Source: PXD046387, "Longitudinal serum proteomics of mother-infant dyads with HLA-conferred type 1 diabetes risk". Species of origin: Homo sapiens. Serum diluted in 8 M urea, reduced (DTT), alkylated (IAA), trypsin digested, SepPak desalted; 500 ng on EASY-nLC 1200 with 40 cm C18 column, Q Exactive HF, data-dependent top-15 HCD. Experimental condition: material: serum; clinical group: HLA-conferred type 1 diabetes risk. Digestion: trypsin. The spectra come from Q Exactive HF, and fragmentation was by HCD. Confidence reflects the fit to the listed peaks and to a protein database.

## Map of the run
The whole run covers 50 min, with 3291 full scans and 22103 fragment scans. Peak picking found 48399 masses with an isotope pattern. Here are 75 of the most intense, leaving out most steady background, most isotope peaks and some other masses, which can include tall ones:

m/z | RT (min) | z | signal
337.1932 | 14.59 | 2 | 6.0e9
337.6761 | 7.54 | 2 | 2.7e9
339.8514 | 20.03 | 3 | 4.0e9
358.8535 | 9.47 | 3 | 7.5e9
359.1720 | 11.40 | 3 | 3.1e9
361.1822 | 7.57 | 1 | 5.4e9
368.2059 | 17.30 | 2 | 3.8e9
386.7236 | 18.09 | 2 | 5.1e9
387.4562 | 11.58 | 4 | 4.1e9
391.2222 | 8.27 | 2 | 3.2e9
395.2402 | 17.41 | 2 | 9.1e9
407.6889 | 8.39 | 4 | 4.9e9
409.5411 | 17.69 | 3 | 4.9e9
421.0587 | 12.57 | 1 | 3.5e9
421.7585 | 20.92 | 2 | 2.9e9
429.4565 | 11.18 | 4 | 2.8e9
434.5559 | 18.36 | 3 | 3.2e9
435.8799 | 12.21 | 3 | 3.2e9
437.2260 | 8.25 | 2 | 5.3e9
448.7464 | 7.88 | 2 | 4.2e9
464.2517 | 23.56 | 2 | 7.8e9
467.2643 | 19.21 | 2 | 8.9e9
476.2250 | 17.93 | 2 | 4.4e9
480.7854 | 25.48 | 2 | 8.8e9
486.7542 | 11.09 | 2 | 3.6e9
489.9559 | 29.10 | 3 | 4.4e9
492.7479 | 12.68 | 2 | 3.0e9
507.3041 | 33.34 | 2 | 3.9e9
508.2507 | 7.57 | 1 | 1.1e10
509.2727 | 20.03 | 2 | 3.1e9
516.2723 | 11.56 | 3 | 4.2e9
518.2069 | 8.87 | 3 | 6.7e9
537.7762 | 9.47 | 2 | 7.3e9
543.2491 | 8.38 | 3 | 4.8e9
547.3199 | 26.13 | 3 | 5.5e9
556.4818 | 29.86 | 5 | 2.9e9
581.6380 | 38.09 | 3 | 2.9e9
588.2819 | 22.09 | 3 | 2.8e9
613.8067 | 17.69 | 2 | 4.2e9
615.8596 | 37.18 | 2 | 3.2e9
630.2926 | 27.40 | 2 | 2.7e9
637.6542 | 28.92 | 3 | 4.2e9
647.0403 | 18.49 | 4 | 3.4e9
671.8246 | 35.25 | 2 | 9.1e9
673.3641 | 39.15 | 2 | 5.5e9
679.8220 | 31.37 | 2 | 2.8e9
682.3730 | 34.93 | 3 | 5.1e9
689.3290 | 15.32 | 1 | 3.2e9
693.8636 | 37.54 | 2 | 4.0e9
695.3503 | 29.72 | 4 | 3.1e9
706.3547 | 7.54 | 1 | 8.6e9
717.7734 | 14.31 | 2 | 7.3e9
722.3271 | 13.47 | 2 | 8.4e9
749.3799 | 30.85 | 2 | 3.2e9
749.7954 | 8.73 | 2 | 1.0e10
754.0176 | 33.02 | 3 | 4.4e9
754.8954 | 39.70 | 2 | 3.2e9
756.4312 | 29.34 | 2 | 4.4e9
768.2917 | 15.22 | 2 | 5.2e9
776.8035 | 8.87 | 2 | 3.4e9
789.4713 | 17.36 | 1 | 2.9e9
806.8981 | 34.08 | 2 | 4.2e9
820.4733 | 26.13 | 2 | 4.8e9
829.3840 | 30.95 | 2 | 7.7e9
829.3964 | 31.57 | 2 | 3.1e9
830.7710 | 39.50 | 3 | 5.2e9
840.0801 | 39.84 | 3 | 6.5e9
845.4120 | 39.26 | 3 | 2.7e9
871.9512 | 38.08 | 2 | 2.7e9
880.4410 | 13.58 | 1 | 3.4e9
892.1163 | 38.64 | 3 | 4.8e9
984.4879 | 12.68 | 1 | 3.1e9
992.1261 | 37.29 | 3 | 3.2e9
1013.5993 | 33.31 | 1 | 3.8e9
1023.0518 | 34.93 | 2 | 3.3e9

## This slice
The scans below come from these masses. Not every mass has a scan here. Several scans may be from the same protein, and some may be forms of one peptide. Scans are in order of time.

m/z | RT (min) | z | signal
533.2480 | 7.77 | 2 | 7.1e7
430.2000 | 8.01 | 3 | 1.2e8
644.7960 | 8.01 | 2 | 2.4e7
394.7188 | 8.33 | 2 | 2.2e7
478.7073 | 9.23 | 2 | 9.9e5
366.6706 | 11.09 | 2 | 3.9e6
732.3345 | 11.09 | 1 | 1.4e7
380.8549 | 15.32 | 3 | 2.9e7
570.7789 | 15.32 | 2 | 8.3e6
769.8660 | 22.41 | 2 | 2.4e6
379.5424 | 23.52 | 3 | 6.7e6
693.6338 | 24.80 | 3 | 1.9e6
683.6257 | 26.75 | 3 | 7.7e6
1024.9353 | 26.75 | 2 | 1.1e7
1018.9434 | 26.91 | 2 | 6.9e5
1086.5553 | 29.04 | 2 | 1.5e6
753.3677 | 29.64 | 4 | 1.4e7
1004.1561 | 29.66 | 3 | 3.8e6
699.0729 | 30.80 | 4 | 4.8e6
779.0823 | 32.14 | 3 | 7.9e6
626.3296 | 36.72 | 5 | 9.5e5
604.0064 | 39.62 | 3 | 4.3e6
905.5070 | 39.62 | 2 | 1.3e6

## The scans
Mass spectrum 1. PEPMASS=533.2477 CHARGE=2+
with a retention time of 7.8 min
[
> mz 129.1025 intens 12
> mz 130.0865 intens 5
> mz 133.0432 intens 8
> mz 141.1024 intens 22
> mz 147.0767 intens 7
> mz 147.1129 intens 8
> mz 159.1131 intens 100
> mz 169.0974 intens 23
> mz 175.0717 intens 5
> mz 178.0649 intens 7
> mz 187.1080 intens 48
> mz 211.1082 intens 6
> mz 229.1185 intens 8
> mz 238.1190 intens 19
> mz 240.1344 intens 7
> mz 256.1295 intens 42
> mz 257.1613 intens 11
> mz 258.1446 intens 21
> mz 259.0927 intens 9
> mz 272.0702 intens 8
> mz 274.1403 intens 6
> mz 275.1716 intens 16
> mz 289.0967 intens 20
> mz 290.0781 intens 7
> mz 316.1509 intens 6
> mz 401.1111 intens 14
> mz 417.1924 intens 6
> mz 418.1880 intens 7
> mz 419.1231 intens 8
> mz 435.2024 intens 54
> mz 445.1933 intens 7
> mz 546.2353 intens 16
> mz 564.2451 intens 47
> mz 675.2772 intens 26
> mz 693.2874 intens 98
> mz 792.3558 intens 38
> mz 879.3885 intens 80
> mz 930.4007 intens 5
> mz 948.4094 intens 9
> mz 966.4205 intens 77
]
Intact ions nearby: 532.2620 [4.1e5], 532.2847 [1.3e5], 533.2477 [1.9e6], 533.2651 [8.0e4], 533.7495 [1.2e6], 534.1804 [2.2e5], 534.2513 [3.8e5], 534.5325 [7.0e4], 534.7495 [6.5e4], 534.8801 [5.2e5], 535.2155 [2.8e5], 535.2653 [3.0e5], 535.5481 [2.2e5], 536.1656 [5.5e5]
Candidate: VSSVEEC(+57.02)QK
Confidence in the match: 0.99
Explained peaks: 129.1025: y1-H2O, 130.0865: y1-NH3, 133.0432: immonium C(cam), 147.0767: internal-SS-CO, 147.1129: y1, 159.1131: a2, 169.0974: b2-H2O, 175.0717: internal-SS, 187.1080: b2, 211.1082: internal-VE-H2O, 229.1185: internal-VE, 256.1295: b3-H2O, 257.1613: y2-H2O, 258.1446: y2-NH3, 259.0927: internal-EE, 272.0702: internal-EC(+57.02)-H2O, 274.1403: b3, 275.1716: y2, 289.0967: internal-C(+57.02)Q, 290.0781: internal-EC(+57.02), 316.1509: internal-SVE, 401.1111: internal-EEC(+57.02)-H2O, 417.1924: y3-H2O, 419.1231: internal-EEC(+57.02), 435.2024: y3, 445.1933: internal-SVEE, 546.2353: y4-H2O, 564.2451: y4, 675.2772: y5-H2O, 693.2874: y5, 792.3558: y6, 879.3885: y7, 948.4094: y8-H2O, 966.4205: y8

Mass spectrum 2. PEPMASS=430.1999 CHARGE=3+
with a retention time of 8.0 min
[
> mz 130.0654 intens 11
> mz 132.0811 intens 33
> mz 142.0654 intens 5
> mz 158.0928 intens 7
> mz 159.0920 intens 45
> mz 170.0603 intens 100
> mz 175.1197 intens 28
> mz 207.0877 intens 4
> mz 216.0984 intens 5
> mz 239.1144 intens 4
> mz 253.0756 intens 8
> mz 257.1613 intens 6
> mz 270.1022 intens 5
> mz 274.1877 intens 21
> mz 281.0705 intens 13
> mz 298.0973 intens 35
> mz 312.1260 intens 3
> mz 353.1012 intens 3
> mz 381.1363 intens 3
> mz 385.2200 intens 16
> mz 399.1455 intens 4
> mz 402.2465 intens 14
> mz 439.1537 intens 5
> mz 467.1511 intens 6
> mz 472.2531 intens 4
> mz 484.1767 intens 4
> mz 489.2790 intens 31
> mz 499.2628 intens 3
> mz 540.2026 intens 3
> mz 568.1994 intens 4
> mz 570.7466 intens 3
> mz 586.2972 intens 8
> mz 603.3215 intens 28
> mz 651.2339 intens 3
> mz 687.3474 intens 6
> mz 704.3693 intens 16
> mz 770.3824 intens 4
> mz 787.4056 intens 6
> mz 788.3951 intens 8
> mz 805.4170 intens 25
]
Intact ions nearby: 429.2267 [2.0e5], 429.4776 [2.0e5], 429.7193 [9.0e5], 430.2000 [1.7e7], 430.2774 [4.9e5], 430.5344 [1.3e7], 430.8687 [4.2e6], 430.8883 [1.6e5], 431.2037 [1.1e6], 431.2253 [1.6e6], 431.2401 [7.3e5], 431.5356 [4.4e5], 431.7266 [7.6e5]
Candidate: WC(+57.02)HTTNSQVR
Confidence in the match: 0.99
Explained peaks: 158.0928: y1-NH3, 159.0920: immonium W, 175.1197: y1, 216.0984: internal-TN, 239.1144: internal-HT, 257.1613: y2-NH3, 270.1022: internal-C(+57.02)H-CO, 274.1877: y2, 298.0973: internal-C(+57.02)H, 381.1363: internal-C(+57.02)HT-H2O, 385.2200: y3-NH3, 399.1455: internal-C(+57.02)HT, 402.2465: y3, 472.2531: y4-NH3, 484.1767: b3, 489.2790: y4, 586.2972: y5-NH3, 603.3215: y5, 687.3474: y6-NH3, 704.3693: y6, 787.4056: y7-H2O, 788.3951: y7-NH3, 805.4170: y7

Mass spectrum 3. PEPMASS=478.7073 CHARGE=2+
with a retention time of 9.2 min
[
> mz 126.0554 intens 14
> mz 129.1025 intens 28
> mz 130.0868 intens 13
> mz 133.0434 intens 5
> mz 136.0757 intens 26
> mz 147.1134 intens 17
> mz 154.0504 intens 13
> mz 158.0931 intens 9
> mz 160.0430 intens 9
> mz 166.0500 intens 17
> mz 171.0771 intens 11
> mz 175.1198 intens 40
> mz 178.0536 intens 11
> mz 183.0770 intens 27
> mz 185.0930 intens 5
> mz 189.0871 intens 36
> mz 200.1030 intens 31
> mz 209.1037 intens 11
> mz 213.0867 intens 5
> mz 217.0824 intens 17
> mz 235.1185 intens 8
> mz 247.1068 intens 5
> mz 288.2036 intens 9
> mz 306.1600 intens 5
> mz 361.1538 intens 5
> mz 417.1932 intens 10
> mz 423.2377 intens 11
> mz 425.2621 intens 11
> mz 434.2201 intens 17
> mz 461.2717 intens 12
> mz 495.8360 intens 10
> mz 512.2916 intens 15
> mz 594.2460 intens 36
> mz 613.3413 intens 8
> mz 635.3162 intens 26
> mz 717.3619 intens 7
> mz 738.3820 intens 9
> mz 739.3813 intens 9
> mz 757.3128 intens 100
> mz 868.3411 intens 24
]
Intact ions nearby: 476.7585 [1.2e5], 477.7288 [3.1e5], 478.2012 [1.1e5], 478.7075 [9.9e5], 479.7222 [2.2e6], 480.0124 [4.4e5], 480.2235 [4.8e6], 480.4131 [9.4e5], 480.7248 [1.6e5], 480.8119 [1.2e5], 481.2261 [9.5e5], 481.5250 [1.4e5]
Candidate: AQYC(+57.02)QMR
Confidence in the match: 0.99
Explained peaks: 133.0434: immonium C(cam), 136.0757: immonium Y, 158.0931: y1-NH3, 175.1198: y1, 183.0770: b2-NH3, 200.1030: b2, 306.1600: y2, 417.1932: y3-NH3, 434.2201: y3, 594.2460: y4, 757.3128: y5, 868.3411: y6-NH3

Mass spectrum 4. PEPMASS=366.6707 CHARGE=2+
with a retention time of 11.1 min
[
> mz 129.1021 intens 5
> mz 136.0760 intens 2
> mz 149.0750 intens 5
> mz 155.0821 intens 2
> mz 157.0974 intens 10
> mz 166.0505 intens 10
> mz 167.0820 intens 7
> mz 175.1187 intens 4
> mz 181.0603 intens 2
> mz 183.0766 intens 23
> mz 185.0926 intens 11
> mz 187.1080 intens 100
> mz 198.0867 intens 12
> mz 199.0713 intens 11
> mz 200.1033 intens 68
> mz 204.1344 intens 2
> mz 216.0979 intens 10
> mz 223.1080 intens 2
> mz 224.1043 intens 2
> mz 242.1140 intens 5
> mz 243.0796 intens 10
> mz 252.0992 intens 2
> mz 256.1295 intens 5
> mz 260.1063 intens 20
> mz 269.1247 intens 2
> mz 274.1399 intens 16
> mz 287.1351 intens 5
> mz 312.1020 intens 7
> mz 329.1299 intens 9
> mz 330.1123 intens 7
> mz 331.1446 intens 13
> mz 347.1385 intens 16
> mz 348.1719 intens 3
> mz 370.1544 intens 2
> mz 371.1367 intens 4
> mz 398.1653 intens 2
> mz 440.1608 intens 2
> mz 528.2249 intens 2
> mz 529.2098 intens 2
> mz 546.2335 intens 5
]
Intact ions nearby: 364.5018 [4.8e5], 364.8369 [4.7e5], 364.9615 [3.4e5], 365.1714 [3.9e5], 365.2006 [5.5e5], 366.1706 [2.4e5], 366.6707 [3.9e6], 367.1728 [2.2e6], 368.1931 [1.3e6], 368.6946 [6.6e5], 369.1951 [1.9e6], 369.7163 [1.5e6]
Candidate: AQMQSPA
Confidence in the match: 0.95
Explained peaks: 157.0974: internal-SP-CO, 167.0820: internal-SP-H2O, 183.0766: b2-NH3, 185.0926: internal-SP, 187.1080: y2, 198.0867: internal-QS-H2O, 200.1033: b2, 216.0979: internal-QS, 256.1295: y3-H2O, 260.1063: internal-QM, 274.1399: y3, 329.1299: internal-MQS-H2O, 331.1446: b3, 347.1385: internal-MQS, 528.2249: b5-H2O, 529.2098: b5-NH3, 546.2335: b5

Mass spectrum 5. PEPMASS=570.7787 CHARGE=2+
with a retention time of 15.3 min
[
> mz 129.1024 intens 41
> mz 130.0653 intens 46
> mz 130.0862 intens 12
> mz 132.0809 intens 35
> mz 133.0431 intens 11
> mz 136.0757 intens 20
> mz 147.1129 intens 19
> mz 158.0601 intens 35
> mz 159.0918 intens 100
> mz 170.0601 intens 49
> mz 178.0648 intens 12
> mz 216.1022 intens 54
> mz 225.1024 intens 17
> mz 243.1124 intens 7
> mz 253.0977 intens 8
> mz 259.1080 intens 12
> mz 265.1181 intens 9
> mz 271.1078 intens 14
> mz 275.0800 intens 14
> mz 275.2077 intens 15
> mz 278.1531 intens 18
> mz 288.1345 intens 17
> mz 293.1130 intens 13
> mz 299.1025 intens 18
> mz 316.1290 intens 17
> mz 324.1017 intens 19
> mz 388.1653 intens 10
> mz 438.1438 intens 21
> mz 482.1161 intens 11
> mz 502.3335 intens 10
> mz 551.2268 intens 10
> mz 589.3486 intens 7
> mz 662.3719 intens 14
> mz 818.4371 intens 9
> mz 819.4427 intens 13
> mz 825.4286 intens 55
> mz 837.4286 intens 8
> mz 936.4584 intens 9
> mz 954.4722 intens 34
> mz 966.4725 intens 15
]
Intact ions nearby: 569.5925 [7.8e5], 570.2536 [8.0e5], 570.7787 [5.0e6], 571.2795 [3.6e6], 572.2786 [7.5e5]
Candidate: WEYC(+57.02)NLKK
Confidence in the match: 0.99
Explained peaks: 129.1024: y1-H2O, 130.0862: y1-NH3, 133.0431: immonium C(cam), 136.0757: immonium Y, 147.1129: y1, 159.0918: immonium W, 275.2077: y2, 288.1345: a2, 316.1290: b2, 388.1653: internal-C(+57.02)NL, 438.1438: internal-YC(+57.02)N, 502.3335: y4, 551.2268: internal-YC(+57.02)NL, 662.3719: y5, 825.4286: y6, 936.4584: y7-H2O, 954.4722: y7

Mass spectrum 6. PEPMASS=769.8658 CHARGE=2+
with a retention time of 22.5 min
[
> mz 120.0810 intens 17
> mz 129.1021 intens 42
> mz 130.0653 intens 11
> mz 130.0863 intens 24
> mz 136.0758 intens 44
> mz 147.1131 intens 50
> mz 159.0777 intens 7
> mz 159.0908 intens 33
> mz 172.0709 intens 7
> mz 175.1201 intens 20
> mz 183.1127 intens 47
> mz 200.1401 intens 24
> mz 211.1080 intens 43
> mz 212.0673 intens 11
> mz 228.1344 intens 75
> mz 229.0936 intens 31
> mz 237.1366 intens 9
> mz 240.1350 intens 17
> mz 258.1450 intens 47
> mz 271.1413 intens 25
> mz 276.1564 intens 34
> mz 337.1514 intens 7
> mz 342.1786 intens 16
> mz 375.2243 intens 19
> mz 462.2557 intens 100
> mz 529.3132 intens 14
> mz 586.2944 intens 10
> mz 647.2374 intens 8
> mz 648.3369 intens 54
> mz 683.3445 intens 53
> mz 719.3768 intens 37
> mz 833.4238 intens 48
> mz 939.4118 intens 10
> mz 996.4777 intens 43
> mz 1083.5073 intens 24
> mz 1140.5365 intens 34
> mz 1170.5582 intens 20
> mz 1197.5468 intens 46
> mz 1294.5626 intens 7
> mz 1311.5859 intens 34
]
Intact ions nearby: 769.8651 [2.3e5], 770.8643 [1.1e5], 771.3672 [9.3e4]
Candidate: LNNGGSYNAWSVEK
Confidence in the match: 0.99
Explained peaks: 129.1021: y1-H2O, 130.0863: y1-NH3, 136.0758: immonium Y, 147.1131: y1, 159.0908: immonium W, 172.0709: internal-NG, 200.1401: a2, 211.1080: b2-NH3, 228.1344: b2, 229.0936: internal-NN, 258.1450: y2-H2O, 276.1564: y2, 342.1786: b3, 375.2243: y3, 462.2557: y4, 648.3369: y5, 719.3768: y6, 833.4238: y7, 996.4777: y8, 1083.5073: y9, 1140.5365: y10, 1197.5468: y11, 1294.5626: y12-NH3, 1311.5859: y12

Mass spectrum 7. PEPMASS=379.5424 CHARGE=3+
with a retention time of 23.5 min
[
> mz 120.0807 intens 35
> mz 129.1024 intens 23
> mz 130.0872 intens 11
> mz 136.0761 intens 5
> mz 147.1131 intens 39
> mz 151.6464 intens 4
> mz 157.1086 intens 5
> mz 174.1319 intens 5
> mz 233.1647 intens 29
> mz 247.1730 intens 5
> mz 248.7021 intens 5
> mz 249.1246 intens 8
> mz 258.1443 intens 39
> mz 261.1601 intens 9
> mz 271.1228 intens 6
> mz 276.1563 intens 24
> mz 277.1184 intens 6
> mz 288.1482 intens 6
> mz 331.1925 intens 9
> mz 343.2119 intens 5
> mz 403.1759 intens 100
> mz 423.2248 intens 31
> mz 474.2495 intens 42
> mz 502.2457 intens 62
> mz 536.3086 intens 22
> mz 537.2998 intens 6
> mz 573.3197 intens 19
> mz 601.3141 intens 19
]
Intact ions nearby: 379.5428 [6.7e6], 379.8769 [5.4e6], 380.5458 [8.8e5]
Candidate: MRDVVLFEK
Confidence in the match: 0.99
Explained peaks: 120.0807: immonium F, 129.1024: y1-H2O, 130.0872: y1-NH3, 147.1131: y1, 233.1647: internal-LF-CO, 249.1246: internal-FE-CO, 258.1443: y2-H2O, 261.1601: internal-LF, 271.1228: b2-NH3, 276.1563: y2, 277.1184: internal-FE, 288.1482: b2, 403.1759: b3, 423.2248: y3, 474.2495: a4, 502.2457: b4, 536.3086: y4, 573.3197: a5, 601.3141: b5

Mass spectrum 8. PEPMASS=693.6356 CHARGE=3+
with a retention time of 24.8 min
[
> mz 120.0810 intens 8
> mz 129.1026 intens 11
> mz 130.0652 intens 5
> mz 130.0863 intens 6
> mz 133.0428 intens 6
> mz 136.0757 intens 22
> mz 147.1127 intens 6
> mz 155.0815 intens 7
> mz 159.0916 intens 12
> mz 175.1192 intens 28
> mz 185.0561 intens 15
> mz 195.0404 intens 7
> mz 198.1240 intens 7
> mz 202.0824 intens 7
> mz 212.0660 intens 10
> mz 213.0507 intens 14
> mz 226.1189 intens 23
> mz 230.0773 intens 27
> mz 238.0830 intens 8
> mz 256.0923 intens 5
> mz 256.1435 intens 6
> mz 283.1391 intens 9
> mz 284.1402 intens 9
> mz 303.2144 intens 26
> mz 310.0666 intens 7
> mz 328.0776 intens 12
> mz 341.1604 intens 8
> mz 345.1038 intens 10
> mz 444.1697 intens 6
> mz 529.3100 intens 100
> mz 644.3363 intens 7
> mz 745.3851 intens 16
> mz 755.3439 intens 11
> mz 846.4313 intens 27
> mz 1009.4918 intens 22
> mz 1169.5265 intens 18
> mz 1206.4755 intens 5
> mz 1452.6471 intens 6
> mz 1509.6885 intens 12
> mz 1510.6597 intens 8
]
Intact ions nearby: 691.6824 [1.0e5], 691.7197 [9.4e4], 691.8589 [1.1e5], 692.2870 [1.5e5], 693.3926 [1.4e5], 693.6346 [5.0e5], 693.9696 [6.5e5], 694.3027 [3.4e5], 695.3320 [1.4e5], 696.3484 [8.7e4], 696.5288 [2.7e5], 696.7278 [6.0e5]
Candidate: DNDPQGPWC(+57.02)YTTDPEKR
Confidence in the match: 0.99
Explained peaks: 133.0428: immonium C(cam), 136.0757: immonium Y, 155.0815: internal-GP, 159.0916: immonium W, 175.1192: y1, 198.1240: internal-PQ-CO, 202.0824: a2, 212.0660: b2-H2O, 213.0507: b2-NH3, 226.1189: internal-PQ, 230.0773: b2, 256.1435: internal-PW-CO, 283.1391: internal-PQG, 284.1402: internal-PW, 303.2144: y2, 328.0776: b3-NH3, 341.1604: internal-GPW, 345.1038: b3, 444.1697: internal-PWC(+57.02), 529.3100: y4, 644.3363: y5, 745.3851: y6, 755.3439: y12^2, 846.4313: y7, 1009.4918: y8, 1169.5265: y9, 1452.6471: y11, 1509.6885: y12

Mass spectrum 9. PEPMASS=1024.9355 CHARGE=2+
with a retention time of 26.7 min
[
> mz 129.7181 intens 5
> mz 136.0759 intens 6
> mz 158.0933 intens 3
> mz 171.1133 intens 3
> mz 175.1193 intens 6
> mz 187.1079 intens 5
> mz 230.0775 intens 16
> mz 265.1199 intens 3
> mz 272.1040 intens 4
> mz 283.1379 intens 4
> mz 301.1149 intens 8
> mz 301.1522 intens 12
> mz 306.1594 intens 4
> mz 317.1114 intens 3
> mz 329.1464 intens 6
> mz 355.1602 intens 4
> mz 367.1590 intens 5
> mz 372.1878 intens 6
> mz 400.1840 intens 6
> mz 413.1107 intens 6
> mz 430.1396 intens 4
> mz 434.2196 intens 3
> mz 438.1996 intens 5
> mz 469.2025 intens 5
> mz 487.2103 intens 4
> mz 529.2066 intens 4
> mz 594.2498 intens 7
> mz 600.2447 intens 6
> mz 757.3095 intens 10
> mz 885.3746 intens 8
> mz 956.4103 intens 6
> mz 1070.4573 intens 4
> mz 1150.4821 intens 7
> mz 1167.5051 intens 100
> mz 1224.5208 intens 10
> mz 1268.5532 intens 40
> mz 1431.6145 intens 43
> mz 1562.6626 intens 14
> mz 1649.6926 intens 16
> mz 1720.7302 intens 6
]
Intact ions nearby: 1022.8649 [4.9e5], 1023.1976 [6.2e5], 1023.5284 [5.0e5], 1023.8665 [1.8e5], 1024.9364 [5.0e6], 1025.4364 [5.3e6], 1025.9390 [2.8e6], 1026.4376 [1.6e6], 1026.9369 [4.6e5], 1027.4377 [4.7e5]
Relative to scan 3, the neutral mass is about 1092.46 Da heavier. Shared peaks include that scan's y1, y2, y3, y4 and y5.
Candidate: GGDVASMYTPNAQYC(+57.02)QMR
Confidence in the match: 0.99
Explained peaks: 136.0759: immonium Y, 158.0933: y1-NH3, 171.1133: internal-VA, 175.1193: y1, 230.0775: b3, 265.1199: internal-YT, 301.1522: a4, 306.1594: y2, 329.1464: b4, 372.1878: a5, 400.1840: b5, 434.2196: y3, 469.2025: b6-H2O, 487.2103: b6, 594.2498: y4, 600.2447: b7-H2O, 757.3095: y5, 885.3746: y6, 956.4103: y7, 1070.4573: y8, 1150.4821: y9-NH3, 1167.5051: y9, 1268.5532: y10, 1431.6145: y11, 1562.6626: y12, 1649.6926: y13, 1720.7302: y14

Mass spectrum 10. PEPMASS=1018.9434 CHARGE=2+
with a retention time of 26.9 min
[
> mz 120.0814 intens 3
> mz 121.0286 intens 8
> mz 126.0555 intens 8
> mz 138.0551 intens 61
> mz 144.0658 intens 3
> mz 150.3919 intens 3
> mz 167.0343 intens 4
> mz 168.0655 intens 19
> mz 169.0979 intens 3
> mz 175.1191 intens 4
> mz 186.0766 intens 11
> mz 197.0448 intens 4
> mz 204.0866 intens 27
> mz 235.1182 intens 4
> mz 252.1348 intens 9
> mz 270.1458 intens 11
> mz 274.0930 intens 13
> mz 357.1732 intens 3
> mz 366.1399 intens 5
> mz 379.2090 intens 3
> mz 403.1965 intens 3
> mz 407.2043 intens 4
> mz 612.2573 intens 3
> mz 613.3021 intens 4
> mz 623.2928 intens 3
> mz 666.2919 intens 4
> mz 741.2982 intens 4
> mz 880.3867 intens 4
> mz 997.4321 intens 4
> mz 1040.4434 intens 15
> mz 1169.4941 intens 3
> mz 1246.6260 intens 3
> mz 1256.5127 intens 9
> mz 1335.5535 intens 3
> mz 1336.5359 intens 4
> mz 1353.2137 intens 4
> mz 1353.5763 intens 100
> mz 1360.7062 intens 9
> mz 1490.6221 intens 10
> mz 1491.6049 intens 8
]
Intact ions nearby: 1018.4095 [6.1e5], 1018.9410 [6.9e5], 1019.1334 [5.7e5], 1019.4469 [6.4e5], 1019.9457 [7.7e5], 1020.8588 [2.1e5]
Candidate: (+43.01)-FSPATHPSEGLEENYC(+57.02)R
Confidence in the match: 0.85
Competing matches: anything else [0.15]
Explained peaks: 120.0814: immonium F, 169.0979: internal-PA, 175.1191: y1, 235.1182: internal-HP, 252.1348: internal-PAT-H2O, 270.1458: internal-PAT, 357.1732: internal-SPAT, 407.2043: internal-PATH, 612.2573: y4, 666.2919: b6-H2O, 741.2982: y5, 880.3867: y15^2, 997.4321: b9, 1040.4434: y8, 1169.4941: y9, 1256.5127: y10, 1335.5535: y11-H2O, 1336.5359: y11-NH3, 1353.5763: y11, 1490.6221: y12

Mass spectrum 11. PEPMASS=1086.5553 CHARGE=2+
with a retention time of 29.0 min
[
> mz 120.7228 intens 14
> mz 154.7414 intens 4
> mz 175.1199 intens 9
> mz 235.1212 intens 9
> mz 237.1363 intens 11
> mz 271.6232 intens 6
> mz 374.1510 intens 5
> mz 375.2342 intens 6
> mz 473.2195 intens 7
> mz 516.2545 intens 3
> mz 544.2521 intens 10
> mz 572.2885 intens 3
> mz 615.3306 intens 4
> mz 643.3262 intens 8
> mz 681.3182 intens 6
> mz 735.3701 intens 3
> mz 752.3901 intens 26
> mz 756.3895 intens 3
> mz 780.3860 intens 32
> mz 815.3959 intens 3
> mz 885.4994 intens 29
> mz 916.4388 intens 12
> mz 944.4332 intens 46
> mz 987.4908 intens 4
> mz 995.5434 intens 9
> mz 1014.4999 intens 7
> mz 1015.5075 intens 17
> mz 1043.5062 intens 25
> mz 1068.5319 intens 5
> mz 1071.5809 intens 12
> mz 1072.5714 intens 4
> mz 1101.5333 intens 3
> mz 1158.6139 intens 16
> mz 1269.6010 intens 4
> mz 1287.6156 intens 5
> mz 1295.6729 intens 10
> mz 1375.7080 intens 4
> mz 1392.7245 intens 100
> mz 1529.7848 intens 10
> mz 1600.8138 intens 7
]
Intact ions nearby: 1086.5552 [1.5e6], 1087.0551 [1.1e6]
Candidate: VVGGC(+57.02)VAHPHSWPWQVSLR
Confidence in the match: 0.90
Explained peaks: 175.1199: y1, 235.1212: internal-HP, 374.1510: internal-VGGC(+57.02), 375.2342: y3, 473.2195: b5, 572.2885: b6, 615.3306: a7, 643.3262: b7, 752.3901: a8, 756.3895: y12-H2O^2, 780.3860: b8, 885.4994: y7, 987.4908: y17^2, 1014.4999: b10, 1071.5809: y8, 1101.5333: b11, 1158.6139: y9, 1269.6010: b12-H2O, 1287.6156: b12, 1295.6729: y10, 1375.7080: y11-NH3, 1392.7245: y11, 1529.7848: y12, 1600.8138: y13

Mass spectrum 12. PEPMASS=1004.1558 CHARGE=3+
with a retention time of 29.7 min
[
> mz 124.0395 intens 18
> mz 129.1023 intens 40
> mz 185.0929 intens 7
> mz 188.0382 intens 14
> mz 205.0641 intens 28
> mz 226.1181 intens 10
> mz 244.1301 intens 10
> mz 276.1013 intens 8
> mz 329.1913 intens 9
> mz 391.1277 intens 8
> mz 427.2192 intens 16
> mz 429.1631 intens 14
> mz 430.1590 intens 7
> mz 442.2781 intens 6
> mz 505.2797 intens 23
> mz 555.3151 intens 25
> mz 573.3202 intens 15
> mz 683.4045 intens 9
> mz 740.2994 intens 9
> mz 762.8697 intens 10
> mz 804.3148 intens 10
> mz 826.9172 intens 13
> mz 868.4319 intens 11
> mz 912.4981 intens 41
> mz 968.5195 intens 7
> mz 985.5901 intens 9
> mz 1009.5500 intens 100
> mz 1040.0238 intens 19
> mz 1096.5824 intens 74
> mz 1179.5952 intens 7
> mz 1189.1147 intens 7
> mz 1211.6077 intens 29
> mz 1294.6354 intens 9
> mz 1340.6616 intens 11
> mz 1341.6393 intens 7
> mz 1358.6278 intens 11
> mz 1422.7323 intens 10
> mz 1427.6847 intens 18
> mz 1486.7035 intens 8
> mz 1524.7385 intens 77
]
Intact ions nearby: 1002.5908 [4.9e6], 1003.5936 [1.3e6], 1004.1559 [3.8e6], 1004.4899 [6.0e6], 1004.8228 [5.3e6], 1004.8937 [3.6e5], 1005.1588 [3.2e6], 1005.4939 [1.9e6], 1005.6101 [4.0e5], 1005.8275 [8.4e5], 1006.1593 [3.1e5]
Candidate: GM(+15.99)ADQDGLKPTIDKPSEDSPPLEMLGPR
Confidence in the match: 0.99
Explained peaks: 185.0929: internal-PS, 205.0641: b2, 244.1301: internal-DK, 276.1013: b3, 329.1913: y3, 391.1277: b4, 427.2192: internal-PTID, 429.1631: internal-PSED, 430.1590: internal-ADQD, 442.2781: y4, 505.2797: y9^2, 555.3151: internal-PTIDK, 573.3202: y5, 762.8697: y14^2, 804.3148: b8, 826.9172: y15^2, 912.4981: y8, 1009.5500: y9, 1040.0238: y19^2, 1096.5824: y10, 1179.5952: b12-CH4SO, 1189.1147: y22^2, 1211.6077: y11, 1294.6354: b13-CH4SO, 1340.6616: y12, 1341.6393: b25^2, 1358.6278: b13, 1427.6847: y13, 1524.7385: y14

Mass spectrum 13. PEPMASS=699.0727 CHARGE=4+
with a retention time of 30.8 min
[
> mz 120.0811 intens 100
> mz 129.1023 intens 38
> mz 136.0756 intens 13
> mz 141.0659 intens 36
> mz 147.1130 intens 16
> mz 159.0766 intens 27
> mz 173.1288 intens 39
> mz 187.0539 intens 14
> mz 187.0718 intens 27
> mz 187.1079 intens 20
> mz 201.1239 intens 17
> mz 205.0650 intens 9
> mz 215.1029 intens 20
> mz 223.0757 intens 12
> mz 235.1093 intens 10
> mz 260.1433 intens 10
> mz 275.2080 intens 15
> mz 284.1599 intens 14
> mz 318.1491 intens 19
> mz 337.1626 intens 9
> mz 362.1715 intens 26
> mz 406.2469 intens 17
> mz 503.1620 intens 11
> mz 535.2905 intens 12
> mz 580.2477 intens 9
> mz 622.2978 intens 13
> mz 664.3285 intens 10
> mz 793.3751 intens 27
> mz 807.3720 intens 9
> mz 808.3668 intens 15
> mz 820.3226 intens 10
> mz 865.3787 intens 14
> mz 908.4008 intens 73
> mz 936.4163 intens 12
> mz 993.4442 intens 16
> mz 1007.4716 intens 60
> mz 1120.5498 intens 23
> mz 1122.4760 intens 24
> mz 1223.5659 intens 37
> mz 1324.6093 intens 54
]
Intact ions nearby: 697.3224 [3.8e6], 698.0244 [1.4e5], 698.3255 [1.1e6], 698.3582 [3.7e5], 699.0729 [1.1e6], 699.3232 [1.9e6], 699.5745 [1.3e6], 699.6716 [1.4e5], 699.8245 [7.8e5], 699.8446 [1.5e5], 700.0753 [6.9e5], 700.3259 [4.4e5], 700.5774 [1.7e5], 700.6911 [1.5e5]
Candidate: ADVQAHGEGQEFSITCLVDEEEMKK
Confidence in the match: 0.99
Explained peaks: 120.0811: immonium F, 129.1023: y1-H2O, 147.1130: y1, 159.0766: a2, 173.1288: internal-SI-CO, 187.0539: internal-TC-H2O, 187.0718: b2, 187.1079: internal-DV-CO, 201.1239: internal-SI, 205.0650: internal-TC, 215.1029: internal-DV, 235.1093: internal-FS, 260.1433: internal-MK, 275.2080: y2, 318.1491: internal-ITC, 337.1626: internal-QAH, 406.2469: y3, 503.1620: internal-DEEE, 535.2905: y4, 622.2978: b6, 664.3285: y5, 793.3751: y6, 808.3668: b8, 865.3787: b9, 908.4008: y7, 993.4442: b10, 1007.4716: y8, 1120.5498: y9, 1122.4760: b11, 1223.5659: y10, 1324.6093: y11

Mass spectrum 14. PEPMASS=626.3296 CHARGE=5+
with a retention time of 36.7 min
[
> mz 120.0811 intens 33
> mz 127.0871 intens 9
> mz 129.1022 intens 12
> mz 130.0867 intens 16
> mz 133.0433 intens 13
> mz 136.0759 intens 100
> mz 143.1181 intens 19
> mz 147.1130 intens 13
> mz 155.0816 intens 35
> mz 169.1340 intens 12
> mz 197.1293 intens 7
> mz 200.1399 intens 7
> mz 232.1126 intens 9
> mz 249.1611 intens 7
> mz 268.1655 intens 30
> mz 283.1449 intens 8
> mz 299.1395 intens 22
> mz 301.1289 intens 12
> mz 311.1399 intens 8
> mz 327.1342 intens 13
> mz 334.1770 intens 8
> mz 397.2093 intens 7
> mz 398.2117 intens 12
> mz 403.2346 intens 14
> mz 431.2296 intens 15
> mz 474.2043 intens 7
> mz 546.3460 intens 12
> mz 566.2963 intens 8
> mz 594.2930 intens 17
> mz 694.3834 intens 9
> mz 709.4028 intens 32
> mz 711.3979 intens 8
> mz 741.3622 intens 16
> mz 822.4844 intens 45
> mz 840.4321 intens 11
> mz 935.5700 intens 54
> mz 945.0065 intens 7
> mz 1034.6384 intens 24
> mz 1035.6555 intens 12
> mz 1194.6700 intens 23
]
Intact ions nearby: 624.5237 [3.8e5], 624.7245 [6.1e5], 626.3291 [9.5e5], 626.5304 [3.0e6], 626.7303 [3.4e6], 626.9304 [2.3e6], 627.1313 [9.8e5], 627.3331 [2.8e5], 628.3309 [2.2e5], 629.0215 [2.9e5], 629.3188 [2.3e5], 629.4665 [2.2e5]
Candidate: VPGLYYFVYHASHTANLC(+57.02)VLLYRSGVK
Confidence in the match: 0.90
Explained peaks: 120.0811: immonium F, 127.0871: internal-PG-CO, 129.1022: y1-H2O, 130.0867: y1-NH3, 133.0433: immonium C(cam), 136.0759: immonium Y, 147.1130: y1, 155.0816: internal-PG, 169.1340: a2, 197.1293: b2, 268.1655: internal-PGL, 283.1449: internal-YF-CO, 299.1395: internal-YY-CO, 301.1289: internal-YH, 311.1399: internal-YF, 327.1342: internal-YY, 334.1770: internal-GLY, 403.2346: y7-NH3^2, 431.2296: internal-PGLY, 474.2043: internal-YYF, 594.2930: internal-PGLYY, 709.4028: y6, 711.3979: y12^2, 741.3622: internal-PGLYYF, 822.4844: y7, 840.4321: b7, 935.5700: y8, 945.0065: y17^2, 1034.6384: y9, 1194.6700: y10

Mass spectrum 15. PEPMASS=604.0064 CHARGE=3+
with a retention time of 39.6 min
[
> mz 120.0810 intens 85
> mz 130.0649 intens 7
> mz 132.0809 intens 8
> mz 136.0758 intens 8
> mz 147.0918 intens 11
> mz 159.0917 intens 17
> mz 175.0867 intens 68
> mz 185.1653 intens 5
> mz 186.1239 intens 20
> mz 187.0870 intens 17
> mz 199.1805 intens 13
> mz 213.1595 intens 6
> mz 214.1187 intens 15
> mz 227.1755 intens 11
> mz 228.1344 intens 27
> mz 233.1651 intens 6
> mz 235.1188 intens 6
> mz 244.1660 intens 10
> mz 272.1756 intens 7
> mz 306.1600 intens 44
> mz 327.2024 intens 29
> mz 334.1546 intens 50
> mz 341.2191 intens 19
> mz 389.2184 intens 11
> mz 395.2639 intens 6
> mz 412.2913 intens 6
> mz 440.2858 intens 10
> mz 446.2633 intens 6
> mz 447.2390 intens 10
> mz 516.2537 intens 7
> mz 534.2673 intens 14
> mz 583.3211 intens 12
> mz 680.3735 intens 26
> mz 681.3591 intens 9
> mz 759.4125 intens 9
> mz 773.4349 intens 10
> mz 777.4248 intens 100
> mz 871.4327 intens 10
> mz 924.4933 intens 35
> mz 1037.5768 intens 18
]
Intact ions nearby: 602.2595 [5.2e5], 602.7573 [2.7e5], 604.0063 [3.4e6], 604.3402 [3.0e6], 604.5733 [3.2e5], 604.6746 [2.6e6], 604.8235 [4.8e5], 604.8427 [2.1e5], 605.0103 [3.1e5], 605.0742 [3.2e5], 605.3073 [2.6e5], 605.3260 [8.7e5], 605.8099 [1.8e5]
Candidate: FWLLNVLFPPHTTPK
Confidence in the match: 0.99
Explained peaks: 120.0810: immonium F, 159.0917: immonium W, 185.1653: internal-VL-CO, 186.1239: internal-NV-CO, 199.1805: internal-LL-CO, 213.1595: internal-VL, 214.1187: internal-NV, 227.1755: internal-LL, 228.1344: internal-LN, 235.1188: internal-PH, 244.1660: y2, 306.1600: a2, 327.2024: y3-H2O, 334.1546: b2, 341.2191: internal-LLN, 389.2184: y7^2, 440.2858: internal-LLNV, 446.2633: y4, 447.2390: b3, 534.2673: internal-PPHTT, 583.3211: y5, 680.3735: y6, 759.4125: y7-H2O, 773.4349: b6, 777.4248: y7, 924.4933: y8, 1037.5768: y9

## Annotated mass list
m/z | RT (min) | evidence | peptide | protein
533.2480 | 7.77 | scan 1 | VSSVEEC(+57.02)QK | KLKB1
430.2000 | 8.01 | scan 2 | WC(+57.02)HTTNSQVR | PLG
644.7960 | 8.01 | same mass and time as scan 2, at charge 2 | WC(+57.02)HTTNSQVR | PLG
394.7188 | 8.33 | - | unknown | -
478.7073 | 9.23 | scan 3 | AQYC(+57.02)QMR | KLKB1
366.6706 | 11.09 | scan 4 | AQMQSPA | KLKB1
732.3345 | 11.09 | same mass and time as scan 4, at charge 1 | AQMQSPA | KLKB1
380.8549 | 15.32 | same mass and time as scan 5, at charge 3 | WEYC(+57.02)NLKK | PLG
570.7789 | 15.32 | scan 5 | WEYC(+57.02)NLKK | PLG
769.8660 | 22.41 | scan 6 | LNNGGSYNAWSVEK | F5
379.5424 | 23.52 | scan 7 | MRDVVLFEK | PLG (or a close relative)
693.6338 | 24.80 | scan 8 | DNDPQGPWC(+57.02)YTTDPEKR | PLG
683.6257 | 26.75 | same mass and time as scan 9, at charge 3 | GGDVASMYTPNAQYC(+57.02)QMR | KLKB1
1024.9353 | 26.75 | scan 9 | GGDVASMYTPNAQYC(+57.02)QMR | KLKB1
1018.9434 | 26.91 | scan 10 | (+43.01)-FSPATHPSEGLEENYC(+57.02)R | PLG
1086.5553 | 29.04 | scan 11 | VVGGC(+57.02)VAHPHSWPWQVSLR | PLG
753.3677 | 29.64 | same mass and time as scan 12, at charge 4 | GM(+15.99)ADQDGLKPTIDKPSEDSPPLEMLGPR | ITIH1
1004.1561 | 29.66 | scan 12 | GM(+15.99)ADQDGLKPTIDKPSEDSPPLEMLGPR | ITIH1
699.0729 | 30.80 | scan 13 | ADVQAHGEGQEFSITCLVDEEEMKK | ITIH1
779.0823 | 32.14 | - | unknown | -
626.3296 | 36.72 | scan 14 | VPGLYYFVYHASHTANLC(+57.02)VLLYRSGVK | C1QC
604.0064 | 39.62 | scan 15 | FWLLNVLFPPHTTPK | LCAT
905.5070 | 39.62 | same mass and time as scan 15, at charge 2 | FWLLNVLFPPHTTPK | LCAT

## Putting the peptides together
- Scans 1, 3, 4 and 9: 4 peptides of Plasma kallikrein (KLKB1, P03952). These scans cover residues 33-50, 131-139 and 632-638 of its 638 residues.
- Scans 2, 5, 7, 8, 10 and 11: 6 peptides of Plasminogen (PLG, P00747). These scans cover residues 88-96, 137-153, 156-172, 334-343, 446-453 and 581-599 of its 810 residues. 1 of the peptides could also come from a close relative.
- Scans 12 and 13: 2 peptides of Inter-alpha-trypsin inhibitor heavy chain H1 (ITIH1, P19827). These scans cover residues 525-549 and 613-640 of its 911 residues.